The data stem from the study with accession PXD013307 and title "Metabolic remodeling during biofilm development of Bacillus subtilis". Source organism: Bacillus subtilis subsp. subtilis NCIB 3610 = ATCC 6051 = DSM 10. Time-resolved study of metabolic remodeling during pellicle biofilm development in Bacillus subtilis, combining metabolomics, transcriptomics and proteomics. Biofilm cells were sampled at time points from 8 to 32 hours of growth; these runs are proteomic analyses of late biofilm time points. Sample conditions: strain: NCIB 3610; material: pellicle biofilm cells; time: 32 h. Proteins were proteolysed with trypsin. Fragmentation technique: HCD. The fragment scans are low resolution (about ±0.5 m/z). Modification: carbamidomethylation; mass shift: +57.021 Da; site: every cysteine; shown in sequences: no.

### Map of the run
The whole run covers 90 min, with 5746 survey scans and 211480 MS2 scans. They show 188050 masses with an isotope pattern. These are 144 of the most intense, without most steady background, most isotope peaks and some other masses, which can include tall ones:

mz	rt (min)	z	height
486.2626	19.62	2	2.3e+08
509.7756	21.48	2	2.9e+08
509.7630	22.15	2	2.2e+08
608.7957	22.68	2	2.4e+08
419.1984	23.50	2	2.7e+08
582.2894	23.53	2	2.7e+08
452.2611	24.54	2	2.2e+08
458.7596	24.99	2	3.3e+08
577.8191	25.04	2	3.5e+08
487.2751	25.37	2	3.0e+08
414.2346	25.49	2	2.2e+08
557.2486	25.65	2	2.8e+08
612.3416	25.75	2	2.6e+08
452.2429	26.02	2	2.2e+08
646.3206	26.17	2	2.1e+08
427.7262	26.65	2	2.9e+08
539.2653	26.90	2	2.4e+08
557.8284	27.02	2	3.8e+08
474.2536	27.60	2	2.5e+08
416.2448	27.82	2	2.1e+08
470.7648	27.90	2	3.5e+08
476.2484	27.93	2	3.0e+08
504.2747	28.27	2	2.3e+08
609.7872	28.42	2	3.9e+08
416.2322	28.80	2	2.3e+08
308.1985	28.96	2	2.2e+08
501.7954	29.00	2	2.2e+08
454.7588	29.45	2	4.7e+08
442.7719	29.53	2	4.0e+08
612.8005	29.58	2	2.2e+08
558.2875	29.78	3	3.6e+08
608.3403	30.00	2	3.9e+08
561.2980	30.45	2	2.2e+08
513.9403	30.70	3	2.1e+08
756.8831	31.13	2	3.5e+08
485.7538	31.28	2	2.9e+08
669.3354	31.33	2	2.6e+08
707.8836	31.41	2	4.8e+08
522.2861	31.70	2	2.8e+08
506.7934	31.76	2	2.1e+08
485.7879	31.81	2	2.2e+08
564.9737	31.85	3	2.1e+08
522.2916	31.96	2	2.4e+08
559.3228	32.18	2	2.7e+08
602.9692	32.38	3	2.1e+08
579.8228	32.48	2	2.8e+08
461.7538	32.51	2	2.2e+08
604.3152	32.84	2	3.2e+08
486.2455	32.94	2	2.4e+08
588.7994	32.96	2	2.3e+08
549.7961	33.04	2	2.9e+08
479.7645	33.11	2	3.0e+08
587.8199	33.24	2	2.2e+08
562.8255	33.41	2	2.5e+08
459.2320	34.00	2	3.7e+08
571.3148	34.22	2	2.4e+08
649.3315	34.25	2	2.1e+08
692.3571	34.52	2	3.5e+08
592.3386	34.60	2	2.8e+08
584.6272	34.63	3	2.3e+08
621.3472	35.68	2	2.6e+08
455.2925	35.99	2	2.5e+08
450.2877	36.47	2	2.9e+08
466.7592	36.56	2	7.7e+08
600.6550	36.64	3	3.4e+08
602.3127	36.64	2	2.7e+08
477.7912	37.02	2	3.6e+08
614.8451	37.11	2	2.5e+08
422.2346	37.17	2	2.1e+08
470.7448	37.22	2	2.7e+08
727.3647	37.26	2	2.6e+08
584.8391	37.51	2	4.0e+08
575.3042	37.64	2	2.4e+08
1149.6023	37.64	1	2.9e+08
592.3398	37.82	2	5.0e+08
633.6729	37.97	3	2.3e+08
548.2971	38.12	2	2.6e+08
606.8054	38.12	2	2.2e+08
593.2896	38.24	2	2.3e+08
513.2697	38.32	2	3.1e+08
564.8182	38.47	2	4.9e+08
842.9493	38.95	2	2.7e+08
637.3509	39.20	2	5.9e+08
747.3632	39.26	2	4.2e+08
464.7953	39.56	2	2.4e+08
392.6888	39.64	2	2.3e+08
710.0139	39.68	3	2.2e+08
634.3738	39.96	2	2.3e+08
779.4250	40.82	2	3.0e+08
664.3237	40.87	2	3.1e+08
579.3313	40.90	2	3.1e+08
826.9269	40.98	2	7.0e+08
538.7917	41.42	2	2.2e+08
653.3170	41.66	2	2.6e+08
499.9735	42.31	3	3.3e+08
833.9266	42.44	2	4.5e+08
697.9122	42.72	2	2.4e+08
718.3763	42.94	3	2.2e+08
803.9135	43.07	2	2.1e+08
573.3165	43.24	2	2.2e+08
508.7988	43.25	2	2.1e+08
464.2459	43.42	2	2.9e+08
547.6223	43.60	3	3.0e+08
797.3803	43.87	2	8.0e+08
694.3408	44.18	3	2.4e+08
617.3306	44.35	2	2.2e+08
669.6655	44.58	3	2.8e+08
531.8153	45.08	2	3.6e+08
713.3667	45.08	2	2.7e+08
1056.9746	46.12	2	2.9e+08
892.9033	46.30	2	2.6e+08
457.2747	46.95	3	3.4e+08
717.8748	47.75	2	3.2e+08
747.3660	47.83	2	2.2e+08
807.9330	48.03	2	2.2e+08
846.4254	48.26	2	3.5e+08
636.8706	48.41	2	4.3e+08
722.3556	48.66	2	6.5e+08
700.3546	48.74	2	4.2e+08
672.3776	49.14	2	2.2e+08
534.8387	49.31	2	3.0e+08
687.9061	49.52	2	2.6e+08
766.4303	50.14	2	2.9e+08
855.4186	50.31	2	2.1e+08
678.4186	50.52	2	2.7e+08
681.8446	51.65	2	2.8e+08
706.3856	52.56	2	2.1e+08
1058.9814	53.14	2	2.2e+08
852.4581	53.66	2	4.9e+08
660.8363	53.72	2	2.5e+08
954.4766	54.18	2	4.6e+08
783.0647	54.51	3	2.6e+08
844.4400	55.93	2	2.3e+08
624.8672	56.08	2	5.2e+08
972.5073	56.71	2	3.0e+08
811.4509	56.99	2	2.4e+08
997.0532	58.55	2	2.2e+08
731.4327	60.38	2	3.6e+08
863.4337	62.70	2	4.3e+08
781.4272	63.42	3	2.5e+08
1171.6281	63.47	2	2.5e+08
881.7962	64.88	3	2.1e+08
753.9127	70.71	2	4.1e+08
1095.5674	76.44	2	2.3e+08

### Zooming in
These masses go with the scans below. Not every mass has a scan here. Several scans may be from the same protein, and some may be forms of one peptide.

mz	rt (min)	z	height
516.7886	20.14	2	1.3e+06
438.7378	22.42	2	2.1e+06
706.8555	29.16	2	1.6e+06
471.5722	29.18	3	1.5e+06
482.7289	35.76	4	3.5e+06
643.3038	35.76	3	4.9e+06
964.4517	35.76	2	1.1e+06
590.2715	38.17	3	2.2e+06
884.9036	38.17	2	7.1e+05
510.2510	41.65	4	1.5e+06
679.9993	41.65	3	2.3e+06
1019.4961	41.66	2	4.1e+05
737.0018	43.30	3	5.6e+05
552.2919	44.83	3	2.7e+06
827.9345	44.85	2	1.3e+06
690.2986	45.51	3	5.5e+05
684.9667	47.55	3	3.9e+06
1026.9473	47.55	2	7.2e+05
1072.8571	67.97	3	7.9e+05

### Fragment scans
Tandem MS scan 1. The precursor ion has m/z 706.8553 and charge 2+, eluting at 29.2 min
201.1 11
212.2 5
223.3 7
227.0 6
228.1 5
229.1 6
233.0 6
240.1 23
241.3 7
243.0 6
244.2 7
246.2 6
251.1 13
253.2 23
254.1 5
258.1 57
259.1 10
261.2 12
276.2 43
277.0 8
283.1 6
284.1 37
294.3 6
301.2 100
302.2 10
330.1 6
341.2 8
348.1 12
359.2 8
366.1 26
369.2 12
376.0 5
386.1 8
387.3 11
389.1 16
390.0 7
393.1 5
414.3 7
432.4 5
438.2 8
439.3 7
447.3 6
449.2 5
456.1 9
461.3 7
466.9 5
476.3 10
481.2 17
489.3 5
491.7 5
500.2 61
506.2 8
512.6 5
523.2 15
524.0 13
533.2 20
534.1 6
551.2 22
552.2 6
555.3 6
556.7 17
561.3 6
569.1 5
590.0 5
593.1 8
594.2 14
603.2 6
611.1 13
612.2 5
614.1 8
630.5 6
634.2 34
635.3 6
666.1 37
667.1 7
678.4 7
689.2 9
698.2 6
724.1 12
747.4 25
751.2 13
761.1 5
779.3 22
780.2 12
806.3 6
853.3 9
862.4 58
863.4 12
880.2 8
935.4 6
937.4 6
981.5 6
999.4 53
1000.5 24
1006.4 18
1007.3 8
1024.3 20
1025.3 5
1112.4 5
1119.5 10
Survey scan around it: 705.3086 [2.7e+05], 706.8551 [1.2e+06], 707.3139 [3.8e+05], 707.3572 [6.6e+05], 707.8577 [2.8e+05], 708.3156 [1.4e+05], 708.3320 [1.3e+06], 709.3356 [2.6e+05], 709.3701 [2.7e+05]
Best candidate: GQDIHDITGSIEK
Estimated confidence: 99%
Competing matches: none in contention
Labelled peaks: y(2) (276.2), b(3)-H2O (283.1), b(3)-NH3 (284.1), b(3) (301.2), a(4) (386.1), y(3) (389.1), y(4) (476.3), y(9) 2+ (500.2), a(5) (523.2), b(5)-H2O or y(5) (533.2), b(5) (551.2), b(5) M+1 (552.2), y(10) 2+ (556.7), y(6) (634.2), y(6) M+1 (635.3), b(6) (666.1), b(6) M+1 (667.1), y(7) (747.4), b(7) (779.3), b(7) M+1 (780.2), y(8) (862.4), b(9) (937.4), y(9)-H2O (981.5), y(9) (999.4), y(9) M+1 (1000.5), b(10)-H2O (1006.4), b(10) (1024.3), b(10) M+1 (1025.3), y(10) (1112.4), b(11)-H2O (1119.5)

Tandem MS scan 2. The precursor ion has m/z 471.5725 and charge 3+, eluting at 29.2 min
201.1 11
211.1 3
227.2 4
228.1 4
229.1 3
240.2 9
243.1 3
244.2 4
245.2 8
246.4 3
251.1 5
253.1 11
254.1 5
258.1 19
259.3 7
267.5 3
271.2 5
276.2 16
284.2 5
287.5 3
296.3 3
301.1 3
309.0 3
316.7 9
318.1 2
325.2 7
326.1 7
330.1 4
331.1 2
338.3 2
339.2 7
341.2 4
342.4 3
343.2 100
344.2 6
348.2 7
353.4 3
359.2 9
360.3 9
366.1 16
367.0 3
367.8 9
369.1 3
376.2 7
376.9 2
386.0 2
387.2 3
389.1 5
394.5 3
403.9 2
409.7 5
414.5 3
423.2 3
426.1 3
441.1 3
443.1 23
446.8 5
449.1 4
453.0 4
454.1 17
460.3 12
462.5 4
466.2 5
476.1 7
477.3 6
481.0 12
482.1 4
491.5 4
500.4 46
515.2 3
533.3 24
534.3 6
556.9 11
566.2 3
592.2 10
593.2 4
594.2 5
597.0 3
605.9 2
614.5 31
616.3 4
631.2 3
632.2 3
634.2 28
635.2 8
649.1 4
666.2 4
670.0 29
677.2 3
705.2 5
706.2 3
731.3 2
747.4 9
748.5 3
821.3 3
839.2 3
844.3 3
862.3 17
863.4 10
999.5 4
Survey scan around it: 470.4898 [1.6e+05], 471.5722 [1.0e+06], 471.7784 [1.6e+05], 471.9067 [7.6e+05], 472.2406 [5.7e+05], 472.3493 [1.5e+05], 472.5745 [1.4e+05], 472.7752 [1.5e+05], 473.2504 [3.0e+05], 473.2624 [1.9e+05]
The same neutral mass as scan 1, in a different charge state and at about the same time. Shared peaks include scan 1's y(2), y(3), y(6), y(7), y(8), y(9), y(9) 2+ and y(10) 2+.
Best candidate: GQDIHDITGSIEK
Estimated confidence: 99%
Competing matches: none in contention
Labelled peaks: y(2)-H2O (258.1), y(2) (276.2), b(3) (301.1), y(3) (389.1), b(9)-H2O 2+ (460.3), y(9) 2+ (500.4), y(5) (533.3), y(10) 2+ (556.9), y(11) 2+ (614.5), y(6) (634.2), y(6) M+1 (635.2), b(6) (666.2), y(7) (747.4), y(7) M+1 (748.5), y(8) (862.3), y(8) M+1 (863.4), y(9) (999.5)

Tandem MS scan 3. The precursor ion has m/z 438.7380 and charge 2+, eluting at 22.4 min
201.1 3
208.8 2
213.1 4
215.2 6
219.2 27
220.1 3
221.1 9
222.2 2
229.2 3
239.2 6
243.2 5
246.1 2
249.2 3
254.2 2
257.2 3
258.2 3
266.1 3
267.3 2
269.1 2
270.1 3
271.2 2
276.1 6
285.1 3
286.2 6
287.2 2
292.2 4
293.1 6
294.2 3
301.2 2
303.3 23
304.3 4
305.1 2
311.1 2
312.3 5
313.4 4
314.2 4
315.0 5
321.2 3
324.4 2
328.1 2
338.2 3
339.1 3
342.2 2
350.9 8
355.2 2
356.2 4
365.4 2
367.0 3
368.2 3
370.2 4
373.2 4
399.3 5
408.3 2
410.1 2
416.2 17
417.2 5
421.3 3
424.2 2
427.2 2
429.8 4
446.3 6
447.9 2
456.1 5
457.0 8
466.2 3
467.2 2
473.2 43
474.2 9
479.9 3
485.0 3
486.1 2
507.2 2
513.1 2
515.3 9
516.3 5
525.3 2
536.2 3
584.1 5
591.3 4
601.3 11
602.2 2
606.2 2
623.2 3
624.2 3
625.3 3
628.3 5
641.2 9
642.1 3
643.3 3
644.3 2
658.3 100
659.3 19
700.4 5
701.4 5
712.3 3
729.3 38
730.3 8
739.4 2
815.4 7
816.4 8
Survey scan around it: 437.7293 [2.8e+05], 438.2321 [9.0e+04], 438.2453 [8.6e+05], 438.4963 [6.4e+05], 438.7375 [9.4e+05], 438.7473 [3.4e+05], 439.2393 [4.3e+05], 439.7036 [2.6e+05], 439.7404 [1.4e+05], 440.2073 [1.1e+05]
Best candidate: FAGQGLGAR
Estimated confidence: 99%
Competing matches: none in contention
Labelled peaks: b(2)-H2O (201.1), b(2) (219.2), y(2) (246.1), b(3) (276.1), y(3)-H2O (285.1), y(3) (303.3), y(4) (416.2), y(4) M+1 (417.2), y(5) (473.2), y(5) M+1 (474.2), y(6) (601.3), y(6) M+1 (602.2), y(7)-NH3 (641.2), y(7)-NH3 M+1 (642.1), y(7) (658.3), y(7) M+1 (659.3), y(8)-NH3 (712.3), y(8) (729.3), y(8) M+1 (730.3)

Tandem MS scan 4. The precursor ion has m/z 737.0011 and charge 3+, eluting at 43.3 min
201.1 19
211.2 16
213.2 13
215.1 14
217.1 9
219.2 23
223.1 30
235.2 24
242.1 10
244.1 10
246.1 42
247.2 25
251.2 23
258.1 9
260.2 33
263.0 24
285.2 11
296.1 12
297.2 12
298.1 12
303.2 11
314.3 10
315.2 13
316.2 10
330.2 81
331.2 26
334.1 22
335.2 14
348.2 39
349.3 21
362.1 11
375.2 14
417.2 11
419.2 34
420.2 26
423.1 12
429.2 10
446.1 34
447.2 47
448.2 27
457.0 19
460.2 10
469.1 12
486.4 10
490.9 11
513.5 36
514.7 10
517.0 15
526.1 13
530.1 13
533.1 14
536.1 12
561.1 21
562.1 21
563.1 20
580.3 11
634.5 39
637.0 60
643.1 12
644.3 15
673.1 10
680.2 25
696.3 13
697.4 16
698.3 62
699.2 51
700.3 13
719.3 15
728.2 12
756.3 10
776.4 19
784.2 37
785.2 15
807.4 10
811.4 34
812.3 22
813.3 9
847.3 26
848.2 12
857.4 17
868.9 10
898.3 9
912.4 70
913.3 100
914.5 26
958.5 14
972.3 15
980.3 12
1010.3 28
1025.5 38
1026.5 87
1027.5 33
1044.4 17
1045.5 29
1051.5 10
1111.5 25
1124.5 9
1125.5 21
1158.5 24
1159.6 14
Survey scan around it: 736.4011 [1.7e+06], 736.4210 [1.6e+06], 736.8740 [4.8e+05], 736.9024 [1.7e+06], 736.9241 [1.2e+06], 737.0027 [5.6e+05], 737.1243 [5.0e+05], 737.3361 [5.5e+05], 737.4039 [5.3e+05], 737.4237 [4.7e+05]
Best candidate: RMGYEFMGADASGYHLFEK
Estimated confidence: 99%
Competing matches: none in contention
Labelled peaks: a(2) (260.2), y(3) (423.1), y(7) 2+ (447.2), y(4) (536.1), b(5) (637.0), b(6) (784.2), b(6) M+1 (785.2), b(8) (972.3), y(9) (1051.5), b(10) (1158.5), b(10) M+1 (1159.6)

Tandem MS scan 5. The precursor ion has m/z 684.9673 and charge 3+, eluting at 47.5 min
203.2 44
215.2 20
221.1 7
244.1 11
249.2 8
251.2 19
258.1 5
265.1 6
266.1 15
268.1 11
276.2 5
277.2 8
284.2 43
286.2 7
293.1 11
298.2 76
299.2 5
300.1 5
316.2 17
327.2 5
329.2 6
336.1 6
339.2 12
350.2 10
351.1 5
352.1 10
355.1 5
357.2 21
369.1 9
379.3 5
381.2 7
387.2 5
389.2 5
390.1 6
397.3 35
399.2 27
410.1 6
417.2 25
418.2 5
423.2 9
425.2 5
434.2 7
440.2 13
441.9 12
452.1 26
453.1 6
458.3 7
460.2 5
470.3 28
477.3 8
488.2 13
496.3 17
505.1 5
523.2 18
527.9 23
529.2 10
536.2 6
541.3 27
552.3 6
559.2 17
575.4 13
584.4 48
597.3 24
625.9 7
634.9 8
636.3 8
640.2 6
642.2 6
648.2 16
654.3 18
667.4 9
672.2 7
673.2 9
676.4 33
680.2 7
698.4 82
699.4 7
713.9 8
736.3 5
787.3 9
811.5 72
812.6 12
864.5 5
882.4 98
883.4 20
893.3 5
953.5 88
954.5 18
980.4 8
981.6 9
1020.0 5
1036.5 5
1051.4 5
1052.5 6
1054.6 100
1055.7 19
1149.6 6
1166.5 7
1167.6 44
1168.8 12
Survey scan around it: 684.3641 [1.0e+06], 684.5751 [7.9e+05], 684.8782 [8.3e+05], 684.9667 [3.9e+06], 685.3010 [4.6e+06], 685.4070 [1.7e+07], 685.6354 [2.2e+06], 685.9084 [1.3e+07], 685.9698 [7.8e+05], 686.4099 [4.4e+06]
Compared with scan 4, this peptide measures about 156.10 Da lighter. The peaks in common include scan 4's y(3), y(4) and y(9).
Best candidate: MGYEFMGADASGYHLFEK
Estimated confidence: 90%
Competing matches: none in contention
Labelled peaks: y(2)-H2O (258.1), y(2) (276.2), b(3) (352.1), y(3) (423.2), y(4) (536.2), y(12) 2+ (648.2), y(5) (673.2), y(14) 2+ (787.3), y(7) (893.3), y(8) (980.4), y(9) (1051.4), y(10) (1166.5)

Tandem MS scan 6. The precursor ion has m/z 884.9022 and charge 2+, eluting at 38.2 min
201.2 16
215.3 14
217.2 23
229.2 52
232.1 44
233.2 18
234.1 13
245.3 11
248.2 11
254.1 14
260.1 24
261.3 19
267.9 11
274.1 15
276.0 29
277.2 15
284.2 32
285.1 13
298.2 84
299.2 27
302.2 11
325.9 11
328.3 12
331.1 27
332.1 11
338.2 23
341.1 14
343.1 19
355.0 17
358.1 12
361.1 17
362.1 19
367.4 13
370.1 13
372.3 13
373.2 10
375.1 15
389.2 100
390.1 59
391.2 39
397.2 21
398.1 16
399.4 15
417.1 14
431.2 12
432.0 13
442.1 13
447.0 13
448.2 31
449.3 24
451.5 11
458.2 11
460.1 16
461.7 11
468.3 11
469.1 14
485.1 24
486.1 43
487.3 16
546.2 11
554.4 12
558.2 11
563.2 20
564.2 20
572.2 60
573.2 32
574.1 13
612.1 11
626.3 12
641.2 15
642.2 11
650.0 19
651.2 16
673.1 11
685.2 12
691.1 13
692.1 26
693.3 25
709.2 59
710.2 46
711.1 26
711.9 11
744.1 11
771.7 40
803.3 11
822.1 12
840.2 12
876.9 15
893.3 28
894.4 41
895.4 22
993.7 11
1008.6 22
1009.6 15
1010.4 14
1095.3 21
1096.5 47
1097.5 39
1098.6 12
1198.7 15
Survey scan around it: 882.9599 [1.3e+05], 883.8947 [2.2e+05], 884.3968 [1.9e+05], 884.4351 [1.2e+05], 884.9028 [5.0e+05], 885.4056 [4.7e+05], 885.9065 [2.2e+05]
Best candidate: LDCVADSDALHSFYR
Estimated confidence: 99%
Competing matches: none in contention
Labelled peaks: a(2) (201.2), b(2) (229.2), y(2) (338.2), a(3) (361.1), b(3) (389.2), a(4) (460.1), y(3) (485.1), y(4) (572.2), y(5) (709.2), y(7) (893.3), y(9) (1095.3)

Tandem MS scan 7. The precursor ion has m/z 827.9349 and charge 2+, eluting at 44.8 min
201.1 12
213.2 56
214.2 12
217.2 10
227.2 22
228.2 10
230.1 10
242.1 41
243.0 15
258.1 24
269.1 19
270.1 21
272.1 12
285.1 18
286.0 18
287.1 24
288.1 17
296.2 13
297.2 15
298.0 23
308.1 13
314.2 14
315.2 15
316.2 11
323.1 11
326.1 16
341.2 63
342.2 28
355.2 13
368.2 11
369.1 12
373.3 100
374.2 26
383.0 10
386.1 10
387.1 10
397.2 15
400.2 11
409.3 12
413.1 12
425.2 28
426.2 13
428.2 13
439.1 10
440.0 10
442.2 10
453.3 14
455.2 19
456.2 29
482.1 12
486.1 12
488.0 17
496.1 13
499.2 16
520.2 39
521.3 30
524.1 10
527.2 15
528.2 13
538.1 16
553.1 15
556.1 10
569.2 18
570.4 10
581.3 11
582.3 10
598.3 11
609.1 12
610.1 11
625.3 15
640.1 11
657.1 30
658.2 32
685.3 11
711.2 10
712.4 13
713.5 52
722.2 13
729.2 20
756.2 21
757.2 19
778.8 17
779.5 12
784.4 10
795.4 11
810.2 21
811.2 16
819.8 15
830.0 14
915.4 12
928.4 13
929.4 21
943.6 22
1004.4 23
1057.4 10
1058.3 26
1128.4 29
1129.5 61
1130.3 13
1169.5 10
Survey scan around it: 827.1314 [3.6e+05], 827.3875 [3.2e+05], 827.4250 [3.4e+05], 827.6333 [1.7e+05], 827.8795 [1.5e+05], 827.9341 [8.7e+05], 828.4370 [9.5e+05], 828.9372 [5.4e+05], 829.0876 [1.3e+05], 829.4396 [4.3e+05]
Best candidate: VLQWAETGIHFPEK
Estimated confidence: 99%
Competing matches: none in contention
Labelled peaks: b(2) (213.2), b(3)-H2O (323.1), b(3) (341.2), y(3) (373.3), y(3) M+1 (374.2), y(4) (520.2), b(4) (527.2), b(5)-NH3 (581.3), b(5) (598.3), y(5) (657.1), y(11) 2+ (658.2), y(8) (928.4), y(9) (1057.4), y(10) (1128.4)

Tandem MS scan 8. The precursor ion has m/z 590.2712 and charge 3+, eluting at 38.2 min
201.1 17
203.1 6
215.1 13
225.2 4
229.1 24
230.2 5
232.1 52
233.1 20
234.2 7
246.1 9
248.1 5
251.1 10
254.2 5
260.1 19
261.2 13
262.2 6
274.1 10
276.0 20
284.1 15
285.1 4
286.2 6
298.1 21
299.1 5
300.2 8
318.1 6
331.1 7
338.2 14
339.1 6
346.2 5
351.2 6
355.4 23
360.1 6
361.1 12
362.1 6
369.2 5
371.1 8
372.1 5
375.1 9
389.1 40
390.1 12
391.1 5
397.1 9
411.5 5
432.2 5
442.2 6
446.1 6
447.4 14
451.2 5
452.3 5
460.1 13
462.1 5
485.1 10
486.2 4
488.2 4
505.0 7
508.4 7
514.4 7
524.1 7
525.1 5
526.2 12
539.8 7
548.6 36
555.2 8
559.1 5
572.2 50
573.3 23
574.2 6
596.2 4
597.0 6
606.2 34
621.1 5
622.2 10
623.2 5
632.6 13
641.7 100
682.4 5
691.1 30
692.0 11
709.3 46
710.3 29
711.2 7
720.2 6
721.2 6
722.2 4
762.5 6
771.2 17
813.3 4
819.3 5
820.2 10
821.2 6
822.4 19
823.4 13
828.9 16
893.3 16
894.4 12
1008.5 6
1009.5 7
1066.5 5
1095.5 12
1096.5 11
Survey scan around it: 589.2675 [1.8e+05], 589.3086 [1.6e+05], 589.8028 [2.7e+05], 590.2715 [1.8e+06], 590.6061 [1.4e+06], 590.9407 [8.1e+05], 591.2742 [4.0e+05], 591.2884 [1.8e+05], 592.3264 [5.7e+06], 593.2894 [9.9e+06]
Same neutral mass as scan 6, in a different charge state and at about the same time. Shared peaks include that scan's b(2), b(3), y(2), y(3), y(4), y(5), y(7) and y(9).
Best candidate: LDCVADSDALHSFYR
Estimated confidence: 99%
Competing matches: none in contention
Labelled peaks: a(2) (201.1), b(2) (229.1), y(2) (338.2), y(5) 2+ (355.4), a(3) (361.1), b(3)-H2O (371.1), b(3) (389.1), b(3) M+1 (390.1), y(7) 2+ (447.4), a(4) (460.1), y(3) (485.1), b(4) (488.2), y(9) 2+ (548.6), y(4)-NH3 (555.2), y(4) (572.2), y(4) M+1 (573.3), y(10) 2+ (606.2), y(11) 2+ (641.7), y(12) 2+ (691.1), y(5) (709.3), y(13) 2+ (771.2), y(6) (822.4), y(6) M+1 (823.4), y(14) 2+ (828.9), y(7) (893.3), y(8) (1008.5), y(9) (1095.5), y(9) M+1 (1096.5)

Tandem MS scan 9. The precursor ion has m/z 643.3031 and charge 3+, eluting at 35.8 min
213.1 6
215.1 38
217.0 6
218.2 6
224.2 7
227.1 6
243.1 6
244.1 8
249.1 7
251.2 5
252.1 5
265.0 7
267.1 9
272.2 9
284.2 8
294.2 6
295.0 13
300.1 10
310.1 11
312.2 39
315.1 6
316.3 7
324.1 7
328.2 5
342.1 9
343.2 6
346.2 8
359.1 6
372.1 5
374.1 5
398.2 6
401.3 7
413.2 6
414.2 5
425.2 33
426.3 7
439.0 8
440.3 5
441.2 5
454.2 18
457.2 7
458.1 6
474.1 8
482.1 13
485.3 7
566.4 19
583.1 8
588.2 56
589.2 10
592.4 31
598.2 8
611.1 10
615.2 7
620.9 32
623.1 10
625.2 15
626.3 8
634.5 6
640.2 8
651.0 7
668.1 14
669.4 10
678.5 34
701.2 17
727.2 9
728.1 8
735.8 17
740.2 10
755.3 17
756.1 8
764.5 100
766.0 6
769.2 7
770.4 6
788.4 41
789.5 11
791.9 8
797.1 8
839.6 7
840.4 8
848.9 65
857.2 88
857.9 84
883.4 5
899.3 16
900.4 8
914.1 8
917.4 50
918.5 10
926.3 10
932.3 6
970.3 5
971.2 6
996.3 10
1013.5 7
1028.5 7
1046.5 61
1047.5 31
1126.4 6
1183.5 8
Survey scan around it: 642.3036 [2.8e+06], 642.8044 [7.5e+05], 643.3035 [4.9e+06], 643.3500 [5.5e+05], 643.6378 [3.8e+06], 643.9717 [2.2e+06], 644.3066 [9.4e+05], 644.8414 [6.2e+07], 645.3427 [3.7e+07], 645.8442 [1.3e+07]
Best candidate: TLWGDDGHEESIYLHR
Estimated confidence: 99%
Competing matches: none in contention
Labelled peaks: y(3) 2+ (213.1), b(2) (215.1), y(2) (312.2), b(3) (401.3), y(3) (425.2), y(3) M+1 (426.3), y(4) (588.2), y(4) M+1 (589.2), y(9) 2+ (592.4), y(10) 2+ (620.9), y(11)-H2O 2+ (669.4), y(11) 2+ (678.5), y(5) (701.2), y(12) 2+ (735.8), y(13)-H2O 2+ (755.3), y(13) 2+ (764.5), y(6) (788.4), y(6) M+1 (789.5), y(14) 2+ (857.2), y(7)-H2O (899.3), y(7) (917.4), y(7) M+1 (918.5), y(8)-H2O (1028.5), y(8) (1046.5), y(8) M+1 (1047.5), y(9) (1183.5)

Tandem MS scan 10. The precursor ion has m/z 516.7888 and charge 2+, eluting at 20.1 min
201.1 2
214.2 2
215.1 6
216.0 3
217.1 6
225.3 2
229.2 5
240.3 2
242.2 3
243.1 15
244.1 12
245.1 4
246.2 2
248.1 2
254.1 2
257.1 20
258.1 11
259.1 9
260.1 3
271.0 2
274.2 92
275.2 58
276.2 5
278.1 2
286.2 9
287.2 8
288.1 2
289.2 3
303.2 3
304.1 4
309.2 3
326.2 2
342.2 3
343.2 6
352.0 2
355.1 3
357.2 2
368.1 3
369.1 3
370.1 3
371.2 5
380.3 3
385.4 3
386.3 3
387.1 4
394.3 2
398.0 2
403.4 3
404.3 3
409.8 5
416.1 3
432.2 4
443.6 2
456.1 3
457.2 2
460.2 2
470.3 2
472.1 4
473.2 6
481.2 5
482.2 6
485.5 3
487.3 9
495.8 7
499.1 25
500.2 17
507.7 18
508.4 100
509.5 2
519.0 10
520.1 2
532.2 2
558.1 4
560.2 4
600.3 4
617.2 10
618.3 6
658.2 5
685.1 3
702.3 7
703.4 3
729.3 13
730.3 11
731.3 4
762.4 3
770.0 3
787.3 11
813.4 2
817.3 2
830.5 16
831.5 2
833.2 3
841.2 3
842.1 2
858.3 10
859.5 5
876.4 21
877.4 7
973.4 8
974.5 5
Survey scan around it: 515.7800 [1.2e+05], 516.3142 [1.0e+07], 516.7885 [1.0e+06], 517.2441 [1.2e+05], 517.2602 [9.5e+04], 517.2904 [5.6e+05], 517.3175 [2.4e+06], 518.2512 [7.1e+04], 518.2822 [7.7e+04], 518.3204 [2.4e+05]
Compared with scan 3, this peptide measures about 156.10 Da heavier. The peaks in common include that scan's y(4), y(5) and y(8).
Best candidate: RFAGQGLGAR
Estimated confidence: 99%
Competing matches: none in contention
Labelled peaks: b(2)-H2O or y(3)-NH3 (286.2), b(2) (304.1), y(4) (416.1), y(5) (473.2), p-H2O 2+ (507.7), b(5) (560.2), b(6) (617.2), y(8) (729.3), b(8) (787.3), b(9) (858.3), b(9) M+1 (859.5), y(9) (876.4), y(9) M+1 (877.4)

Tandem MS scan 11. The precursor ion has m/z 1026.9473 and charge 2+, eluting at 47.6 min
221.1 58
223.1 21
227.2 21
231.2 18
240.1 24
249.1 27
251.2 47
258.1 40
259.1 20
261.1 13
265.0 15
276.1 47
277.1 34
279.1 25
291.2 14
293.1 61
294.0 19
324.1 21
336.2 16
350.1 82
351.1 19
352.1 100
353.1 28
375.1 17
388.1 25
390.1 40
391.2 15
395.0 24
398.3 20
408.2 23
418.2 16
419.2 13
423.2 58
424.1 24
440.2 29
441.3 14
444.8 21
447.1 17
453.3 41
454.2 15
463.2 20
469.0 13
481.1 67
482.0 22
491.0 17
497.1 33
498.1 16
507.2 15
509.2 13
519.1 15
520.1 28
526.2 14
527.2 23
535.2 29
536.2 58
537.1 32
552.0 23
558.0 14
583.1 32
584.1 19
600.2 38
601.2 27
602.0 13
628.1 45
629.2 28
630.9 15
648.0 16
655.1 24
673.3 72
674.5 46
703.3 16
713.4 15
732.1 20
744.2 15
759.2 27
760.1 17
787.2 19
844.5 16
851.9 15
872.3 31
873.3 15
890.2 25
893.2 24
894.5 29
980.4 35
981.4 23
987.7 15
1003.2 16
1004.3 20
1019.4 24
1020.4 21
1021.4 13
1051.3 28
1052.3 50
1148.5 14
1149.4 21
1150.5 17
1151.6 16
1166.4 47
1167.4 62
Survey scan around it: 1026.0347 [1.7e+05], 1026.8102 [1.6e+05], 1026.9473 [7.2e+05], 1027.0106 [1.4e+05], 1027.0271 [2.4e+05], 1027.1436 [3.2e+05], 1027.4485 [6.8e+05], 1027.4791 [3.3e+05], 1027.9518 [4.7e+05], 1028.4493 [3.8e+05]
The same neutral mass as scan 5, at another charge and at about the same time. The peaks in common include that scan's b(3), y(2), y(3), y(4), y(5), y(8), y(10) and y(12) 2+.
Best candidate: MGYEFMGADASGYHLFEK
Estimated confidence: 99%
Competing matches: none in contention
Labelled peaks: y(2) (276.1), a(3) (324.1), b(3) (352.1), b(3) M+1 (353.1), y(3) (423.2), b(4)-H2O (463.2), b(4) (481.1), b(4) M+1 (482.0), y(9) 2+ (526.2), y(4) (536.2), a(5) (600.2), b(5) (628.1), y(12) 2+ (648.0), y(5) (673.3), y(13) 2+ (713.4), b(6) (759.2), b(6) M+1 (760.1), y(8) (980.4), y(8) M+1 (981.4), y(10)-H2O (1148.5), y(10)-NH3 (1149.4), y(10)-NH3 M+1 (1150.5), y(10) (1166.4)

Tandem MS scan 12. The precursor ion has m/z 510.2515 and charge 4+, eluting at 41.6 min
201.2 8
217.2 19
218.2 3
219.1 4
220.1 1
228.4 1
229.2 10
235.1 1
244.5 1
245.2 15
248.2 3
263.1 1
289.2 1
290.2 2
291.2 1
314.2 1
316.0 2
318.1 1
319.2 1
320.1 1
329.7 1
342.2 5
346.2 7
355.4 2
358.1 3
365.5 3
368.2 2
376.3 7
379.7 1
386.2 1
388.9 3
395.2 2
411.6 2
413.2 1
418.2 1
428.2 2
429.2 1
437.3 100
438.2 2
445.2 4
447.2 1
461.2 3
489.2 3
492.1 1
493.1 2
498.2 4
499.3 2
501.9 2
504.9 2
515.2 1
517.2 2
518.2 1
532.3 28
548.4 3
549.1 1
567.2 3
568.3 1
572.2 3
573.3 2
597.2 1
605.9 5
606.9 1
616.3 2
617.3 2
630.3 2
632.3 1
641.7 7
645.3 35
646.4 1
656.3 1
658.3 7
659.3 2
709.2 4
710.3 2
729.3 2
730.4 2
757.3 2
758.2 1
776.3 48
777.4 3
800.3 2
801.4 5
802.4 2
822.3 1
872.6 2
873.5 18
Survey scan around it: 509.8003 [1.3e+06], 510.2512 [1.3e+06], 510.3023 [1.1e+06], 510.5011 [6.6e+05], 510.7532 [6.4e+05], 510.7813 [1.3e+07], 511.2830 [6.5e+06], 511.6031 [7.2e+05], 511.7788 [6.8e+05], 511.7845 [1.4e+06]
Relative to scan 8, this peptide measures about 269.19 Da heavier. The peaks in common include that scan's y(4), y(5), y(9) 2+ and y(10) 2+. Moved by the same mass: scan 8's b(2) to 498.2 (b(4) here), b(3) to 658.3 (b(5) here).
Best candidate: IRLDCVADSDALHSFYR
Estimated confidence: 90%
Competing matches: none in contention
Labelled peaks: b(4) (498.2), y(8) 2+ (504.9), y(9) 2+ (548.4), y(4) (572.2), y(10) 2+ (605.9), b(5) (658.3), b(5) M+1 (659.3), y(5) (709.2), y(5) M+1 (710.3)

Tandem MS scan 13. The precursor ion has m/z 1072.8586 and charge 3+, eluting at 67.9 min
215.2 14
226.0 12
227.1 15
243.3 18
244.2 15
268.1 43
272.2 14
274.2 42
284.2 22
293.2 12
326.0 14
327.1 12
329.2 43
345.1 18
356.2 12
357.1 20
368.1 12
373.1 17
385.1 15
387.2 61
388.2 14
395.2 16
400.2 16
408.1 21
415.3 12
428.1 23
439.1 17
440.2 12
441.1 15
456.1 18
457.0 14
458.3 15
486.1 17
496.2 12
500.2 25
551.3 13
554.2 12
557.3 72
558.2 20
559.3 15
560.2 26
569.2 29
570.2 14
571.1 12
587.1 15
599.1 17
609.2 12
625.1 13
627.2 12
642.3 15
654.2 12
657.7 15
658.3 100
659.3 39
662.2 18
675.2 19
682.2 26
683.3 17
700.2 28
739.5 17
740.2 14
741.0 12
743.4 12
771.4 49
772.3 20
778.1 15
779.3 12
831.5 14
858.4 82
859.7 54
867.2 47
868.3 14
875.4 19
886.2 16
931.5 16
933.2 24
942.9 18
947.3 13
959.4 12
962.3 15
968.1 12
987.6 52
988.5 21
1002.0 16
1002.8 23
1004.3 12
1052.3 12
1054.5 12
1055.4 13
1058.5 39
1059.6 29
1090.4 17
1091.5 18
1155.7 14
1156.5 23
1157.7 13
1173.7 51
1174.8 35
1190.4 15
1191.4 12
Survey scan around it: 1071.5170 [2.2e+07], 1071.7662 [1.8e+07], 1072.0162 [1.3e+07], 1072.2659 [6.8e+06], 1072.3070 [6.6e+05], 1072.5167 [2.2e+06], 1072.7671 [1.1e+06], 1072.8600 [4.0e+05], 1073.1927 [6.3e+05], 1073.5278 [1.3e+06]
Best candidate: IENETIADGFYACPAVYEDAESITGLLVR
Estimated confidence: 99%
Competing matches: none in contention
Labelled peaks: y(2) (274.2), a(3) (329.2), b(3) (357.1), y(3) (387.2), y(3) M+1 (388.2), b(4) (486.1), y(4) (500.2), y(5) (557.3), y(5) M+1 (558.2), b(5)-H2O (569.2), b(5)-H2O M+1 (570.2), b(5) (587.1), y(6) (658.3), y(6) M+1 (659.3), b(6)-H2O (682.2), b(6) (700.2), y(7) (771.4), y(7) M+1 (772.3), y(8) (858.4), y(16) 2+ or b(16)-H2O 2+ (867.2), b(8) (886.2), y(9) (987.6), y(9) M+1 (988.5), y(10) (1058.5), y(10) M+1 (1059.6), b(10) (1090.4), y(11) (1173.7), y(11) M+1 (1174.8)

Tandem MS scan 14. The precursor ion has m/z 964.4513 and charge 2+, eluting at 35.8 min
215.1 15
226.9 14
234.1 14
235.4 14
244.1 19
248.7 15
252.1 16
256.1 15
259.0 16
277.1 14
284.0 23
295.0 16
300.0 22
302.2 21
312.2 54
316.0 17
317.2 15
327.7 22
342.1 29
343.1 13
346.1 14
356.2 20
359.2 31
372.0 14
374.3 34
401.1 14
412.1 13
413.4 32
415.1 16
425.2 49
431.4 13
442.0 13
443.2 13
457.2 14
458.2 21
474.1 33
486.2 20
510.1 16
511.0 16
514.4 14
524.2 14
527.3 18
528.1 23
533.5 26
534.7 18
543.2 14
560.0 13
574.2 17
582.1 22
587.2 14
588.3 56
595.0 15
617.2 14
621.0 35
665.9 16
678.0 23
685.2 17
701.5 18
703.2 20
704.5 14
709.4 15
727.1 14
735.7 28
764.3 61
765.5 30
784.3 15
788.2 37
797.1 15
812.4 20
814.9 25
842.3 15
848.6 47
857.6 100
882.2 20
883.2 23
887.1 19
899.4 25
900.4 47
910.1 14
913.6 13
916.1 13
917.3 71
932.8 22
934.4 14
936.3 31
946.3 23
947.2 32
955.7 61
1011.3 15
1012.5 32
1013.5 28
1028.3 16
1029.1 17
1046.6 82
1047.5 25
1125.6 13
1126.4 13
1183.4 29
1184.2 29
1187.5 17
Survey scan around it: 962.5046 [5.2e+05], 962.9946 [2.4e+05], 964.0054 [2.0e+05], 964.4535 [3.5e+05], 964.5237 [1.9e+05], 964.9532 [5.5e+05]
Same neutral mass as scan 9, at another charge and at about the same time. Recurring here: scan 9's y(5), y(6), y(7), y(8), y(9), y(10) 2+, y(13) 2+ and y(14) 2+.
Best candidate: TLWGDDGHEESIYLHR
Estimated confidence: 99%
Competing matches: none in contention
Labelled peaks: b(2) (215.1), y(2) (312.2), b(3) (401.1), y(3) (425.2), b(4) (458.2), y(4) (588.3), y(10) 2+ (621.0), y(5) (701.5), y(13) 2+ (764.3), y(6) (788.2), y(14) 2+ (857.6), b(8) (882.2), y(7) (917.3), p-H2O 2+ (955.7), b(9) (1011.3), y(8) (1046.6), y(8) M+1 (1047.5), y(9) (1183.4)

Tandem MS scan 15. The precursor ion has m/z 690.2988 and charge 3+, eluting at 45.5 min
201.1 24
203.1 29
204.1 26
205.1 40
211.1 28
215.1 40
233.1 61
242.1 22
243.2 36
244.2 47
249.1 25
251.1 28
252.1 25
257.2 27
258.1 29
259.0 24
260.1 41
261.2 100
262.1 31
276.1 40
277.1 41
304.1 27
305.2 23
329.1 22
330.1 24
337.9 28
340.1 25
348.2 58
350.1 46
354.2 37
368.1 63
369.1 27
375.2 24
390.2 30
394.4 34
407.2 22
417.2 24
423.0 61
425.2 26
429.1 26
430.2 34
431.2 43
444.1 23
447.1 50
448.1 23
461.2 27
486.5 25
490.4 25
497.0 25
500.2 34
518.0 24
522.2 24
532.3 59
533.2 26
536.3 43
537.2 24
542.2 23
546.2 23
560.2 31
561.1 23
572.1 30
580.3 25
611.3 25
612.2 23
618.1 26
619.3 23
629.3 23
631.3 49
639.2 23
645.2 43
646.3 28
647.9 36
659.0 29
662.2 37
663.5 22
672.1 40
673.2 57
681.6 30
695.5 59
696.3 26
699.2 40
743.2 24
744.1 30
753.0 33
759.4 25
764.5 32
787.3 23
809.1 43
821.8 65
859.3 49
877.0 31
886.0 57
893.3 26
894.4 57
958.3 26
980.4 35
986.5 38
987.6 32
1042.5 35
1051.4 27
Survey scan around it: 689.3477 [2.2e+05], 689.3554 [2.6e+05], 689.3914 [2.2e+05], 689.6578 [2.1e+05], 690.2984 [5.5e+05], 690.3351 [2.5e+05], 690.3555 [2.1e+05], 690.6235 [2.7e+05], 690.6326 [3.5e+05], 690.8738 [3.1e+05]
Compared with scan 5, this peptide measures about 15.99 Da heavier. Recurring here: scan 5's y(2), y(3), y(4), y(5), y(7), y(8), y(9) and y(12) 2+.
Best candidate: MGYEFM[Oxidation]GADASGYHLFEK
Estimated confidence: 50%
Competing matches: M[Oxidation]GYEFMGADASGYHLFEK, probability 50%
These differ only in where the modification sits.
Labelled peaks, taking the likeliest candidate: y(2) (276.1), y(3) (423.0), y(4) (536.3), y(12) 2+ (647.9), y(5) (673.2), b(13) 2+ (699.2), y(15) 2+ (859.3), y(7) (893.3), y(8) (980.4), y(9) (1051.4)

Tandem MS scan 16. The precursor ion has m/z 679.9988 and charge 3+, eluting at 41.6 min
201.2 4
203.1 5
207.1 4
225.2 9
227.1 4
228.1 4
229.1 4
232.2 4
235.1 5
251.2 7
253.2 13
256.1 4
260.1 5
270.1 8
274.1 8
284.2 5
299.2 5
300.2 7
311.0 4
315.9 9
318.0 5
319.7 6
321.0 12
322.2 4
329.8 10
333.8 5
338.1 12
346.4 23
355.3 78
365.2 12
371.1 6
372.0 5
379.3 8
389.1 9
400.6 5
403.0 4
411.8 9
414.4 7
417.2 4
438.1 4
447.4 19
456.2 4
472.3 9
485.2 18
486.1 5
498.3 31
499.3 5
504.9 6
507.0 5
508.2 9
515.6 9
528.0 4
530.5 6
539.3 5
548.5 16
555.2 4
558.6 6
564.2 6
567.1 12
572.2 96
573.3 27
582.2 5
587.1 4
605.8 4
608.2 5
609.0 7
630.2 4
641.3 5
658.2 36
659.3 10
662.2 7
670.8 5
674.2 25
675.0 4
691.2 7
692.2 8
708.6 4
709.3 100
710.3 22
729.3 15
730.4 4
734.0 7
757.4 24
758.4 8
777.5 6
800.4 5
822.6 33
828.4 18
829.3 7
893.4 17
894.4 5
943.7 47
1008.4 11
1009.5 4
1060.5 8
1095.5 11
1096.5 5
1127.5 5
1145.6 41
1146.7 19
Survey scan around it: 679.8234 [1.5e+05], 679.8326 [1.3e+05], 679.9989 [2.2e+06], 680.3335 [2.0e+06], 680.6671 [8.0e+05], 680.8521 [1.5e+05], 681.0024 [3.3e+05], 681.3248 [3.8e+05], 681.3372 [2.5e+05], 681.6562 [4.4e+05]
The same neutral mass as scan 12, in a different charge state and at about the same time. The peaks in common include that scan's b(4), b(5), y(4), y(5), y(8) 2+, y(9) 2+ and y(10) 2+.
Best candidate: IRLDCVADSDALHSFYR
Estimated confidence: 99%
Competing matches: none in contention
Labelled peaks: b(2)-NH3 (253.2), b(2) (270.1), b(5) 2+ (329.8), y(2) (338.1), y(5) 2+ or a(3) (355.3), b(3)-H2O (365.2), y(6) 2+ (411.8), y(7) 2+ (447.4), b(8) 2+ (472.3), y(3) (485.2), y(3) M+1 (486.1), b(4) (498.3), b(4) M+1 (499.3), y(8) 2+ (504.9), b(9) 2+ (515.6), y(9) 2+ (548.5), y(4)-NH3 (555.2), y(4) (572.2), y(10) 2+ (605.8), b(5) (658.2), b(5) M+1 (659.3), p-H2O 3+ (674.2), y(5) (709.3), y(5) M+1 (710.3), b(6) (757.4), b(6) M+1 (758.4), y(6) (822.6), b(7) or y(14) 2+ (828.4), y(7) (893.4), y(7) M+1 (894.4), y(8) (1008.4), y(8) M+1 (1009.5), y(9) (1095.5), y(9) M+1 (1096.5), b(10)-H2O (1127.5), b(10) (1145.6), b(10) M+1 (1146.7)

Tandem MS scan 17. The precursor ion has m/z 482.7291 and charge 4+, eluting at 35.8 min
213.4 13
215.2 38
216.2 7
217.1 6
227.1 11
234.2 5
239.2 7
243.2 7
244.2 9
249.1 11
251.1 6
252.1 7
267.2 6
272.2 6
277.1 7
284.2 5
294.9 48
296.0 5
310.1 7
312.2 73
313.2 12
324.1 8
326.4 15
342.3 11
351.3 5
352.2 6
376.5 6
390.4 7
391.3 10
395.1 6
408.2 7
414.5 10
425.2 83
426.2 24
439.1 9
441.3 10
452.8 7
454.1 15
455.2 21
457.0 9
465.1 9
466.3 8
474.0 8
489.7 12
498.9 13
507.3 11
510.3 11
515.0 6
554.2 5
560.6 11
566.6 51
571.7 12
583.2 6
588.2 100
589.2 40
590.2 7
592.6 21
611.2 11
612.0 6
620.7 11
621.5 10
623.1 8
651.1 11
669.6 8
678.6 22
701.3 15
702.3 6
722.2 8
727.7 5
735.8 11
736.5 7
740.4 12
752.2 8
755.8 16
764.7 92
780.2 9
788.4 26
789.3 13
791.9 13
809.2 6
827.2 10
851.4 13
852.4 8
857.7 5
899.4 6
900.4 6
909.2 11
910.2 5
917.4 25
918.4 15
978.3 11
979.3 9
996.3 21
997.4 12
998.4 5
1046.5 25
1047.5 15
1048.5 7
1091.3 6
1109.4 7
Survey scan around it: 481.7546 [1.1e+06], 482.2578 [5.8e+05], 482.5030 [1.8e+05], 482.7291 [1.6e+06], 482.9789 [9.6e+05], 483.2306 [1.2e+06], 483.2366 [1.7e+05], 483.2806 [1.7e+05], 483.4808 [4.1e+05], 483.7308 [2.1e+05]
The same neutral mass as scan 9, at another charge and at about the same time. Recurring here: that scan's y(5), y(6), y(7), y(8), y(10) 2+, y(11) 2+, y(12) 2+ and y(13) 2+.
Best candidate: TLWGDDGHEESIYLHR
Estimated confidence: 99%
Competing matches: none in contention
Labelled peaks: b(2) (215.2), y(4) 2+ (294.9), y(2) (312.2), y(10) 3+ (414.5), y(3) (425.2), y(3) M+1 (426.2), y(4) (588.2), y(4) M+1 (589.2), y(10) 2+ (620.7), y(11) 2+ (678.6), y(5) (701.3), y(5) M+1 (702.3), y(12) 2+ (735.8), b(13) 2+ (752.2), y(13) 2+ (764.7), y(6) (788.4), y(6) M+1 (789.3), y(7)-H2O (899.4), y(7) (917.4), y(7) M+1 (918.4), y(8) (1046.5), y(8) M+1 (1047.5)

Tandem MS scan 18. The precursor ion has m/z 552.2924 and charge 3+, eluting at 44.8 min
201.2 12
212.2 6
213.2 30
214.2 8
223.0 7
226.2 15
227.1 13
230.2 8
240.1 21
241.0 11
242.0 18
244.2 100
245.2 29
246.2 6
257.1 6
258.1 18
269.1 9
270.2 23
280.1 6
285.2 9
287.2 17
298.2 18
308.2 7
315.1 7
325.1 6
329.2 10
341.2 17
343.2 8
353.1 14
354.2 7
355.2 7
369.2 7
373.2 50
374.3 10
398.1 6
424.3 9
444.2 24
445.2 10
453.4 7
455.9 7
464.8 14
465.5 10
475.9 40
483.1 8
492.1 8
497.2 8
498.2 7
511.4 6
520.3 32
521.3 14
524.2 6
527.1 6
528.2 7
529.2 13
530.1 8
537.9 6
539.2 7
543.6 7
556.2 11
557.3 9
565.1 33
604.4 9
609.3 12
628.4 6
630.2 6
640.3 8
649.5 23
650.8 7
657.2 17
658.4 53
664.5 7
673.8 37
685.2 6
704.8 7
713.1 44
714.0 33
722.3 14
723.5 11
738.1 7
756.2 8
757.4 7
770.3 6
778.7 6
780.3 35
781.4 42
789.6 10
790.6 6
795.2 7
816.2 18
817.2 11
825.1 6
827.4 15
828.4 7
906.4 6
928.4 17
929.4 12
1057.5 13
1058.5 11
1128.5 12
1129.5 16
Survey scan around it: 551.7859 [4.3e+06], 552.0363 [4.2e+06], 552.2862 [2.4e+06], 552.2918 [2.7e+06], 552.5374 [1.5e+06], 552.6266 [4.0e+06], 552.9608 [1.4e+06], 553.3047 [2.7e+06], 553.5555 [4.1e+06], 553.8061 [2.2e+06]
The same neutral mass as scan 7, in a different charge state and at about the same time. Recurring here: scan 7's b(2), b(3), y(3), y(4), y(5), y(8), y(9) and y(10).
Best candidate: VLQWAETGIHFPEK
Estimated confidence: 99%
Competing matches: none in contention
Labelled peaks: b(2) (213.2), y(2)-H2O (258.1), y(5) 2+ (329.2), b(3) (341.2), y(3) (373.2), y(3) M+1 (374.3), y(8) 2+ (464.8), y(4) (520.3), y(4) M+1 (521.3), y(9) 2+ (529.2), y(10) 2+ (565.1), y(5)-NH3 (640.3), y(5) (657.2), y(12) 2+ (722.3), y(7) (827.4), y(8) (928.4), y(8) M+1 (929.4), y(9) (1057.5), y(10) (1128.5)

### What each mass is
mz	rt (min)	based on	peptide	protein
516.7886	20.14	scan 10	RFAGQGLGAR	yesJ
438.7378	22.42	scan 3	FAGQGLGAR	yesJ
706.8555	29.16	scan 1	GQDIHDITGSIEK	yesJ
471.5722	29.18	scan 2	GQDIHDITGSIEK	yesJ
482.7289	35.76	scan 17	TLWGDDGHEESIYLHR	yesJ
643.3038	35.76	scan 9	TLWGDDGHEESIYLHR	yesJ
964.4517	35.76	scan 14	TLWGDDGHEESIYLHR	yesJ
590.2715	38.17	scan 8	LDCVADSDALHSFYR	yesJ
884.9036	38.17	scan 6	LDCVADSDALHSFYR	yesJ
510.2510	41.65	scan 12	IRLDCVADSDALHSFYR	yesJ
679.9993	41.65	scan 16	IRLDCVADSDALHSFYR	yesJ
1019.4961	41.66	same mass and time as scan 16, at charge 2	IRLDCVADSDALHSFYR	yesJ
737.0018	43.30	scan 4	RMGYEFMGADASGYHLFEK	yesJ
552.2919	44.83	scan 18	VLQWAETGIHFPEK	yesJ
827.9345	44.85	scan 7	VLQWAETGIHFPEK	yesJ
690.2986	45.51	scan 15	MGYEFM[Oxidation]GADASGYHLFEK (site uncertain)	yesJ
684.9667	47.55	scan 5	MGYEFMGADASGYHLFEK	yesJ
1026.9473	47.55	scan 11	MGYEFMGADASGYHLFEK	yesJ
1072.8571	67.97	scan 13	IENETIADGFYACPAVYEDAESITGLLVR	yesJ

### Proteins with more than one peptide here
- Scans 1, 2, 3, 4, 5, 6, 7, 8, 9, 10, 11, 12, 13, 14, 15, 16, 17 and 18: 10 peptides of Uncharacterized N-acetyltransferase YesJ (yesJ, O31513). These scans cover residues 6-34, 53-65, 93-108, 114-137 and 140-175 of its 180 residues.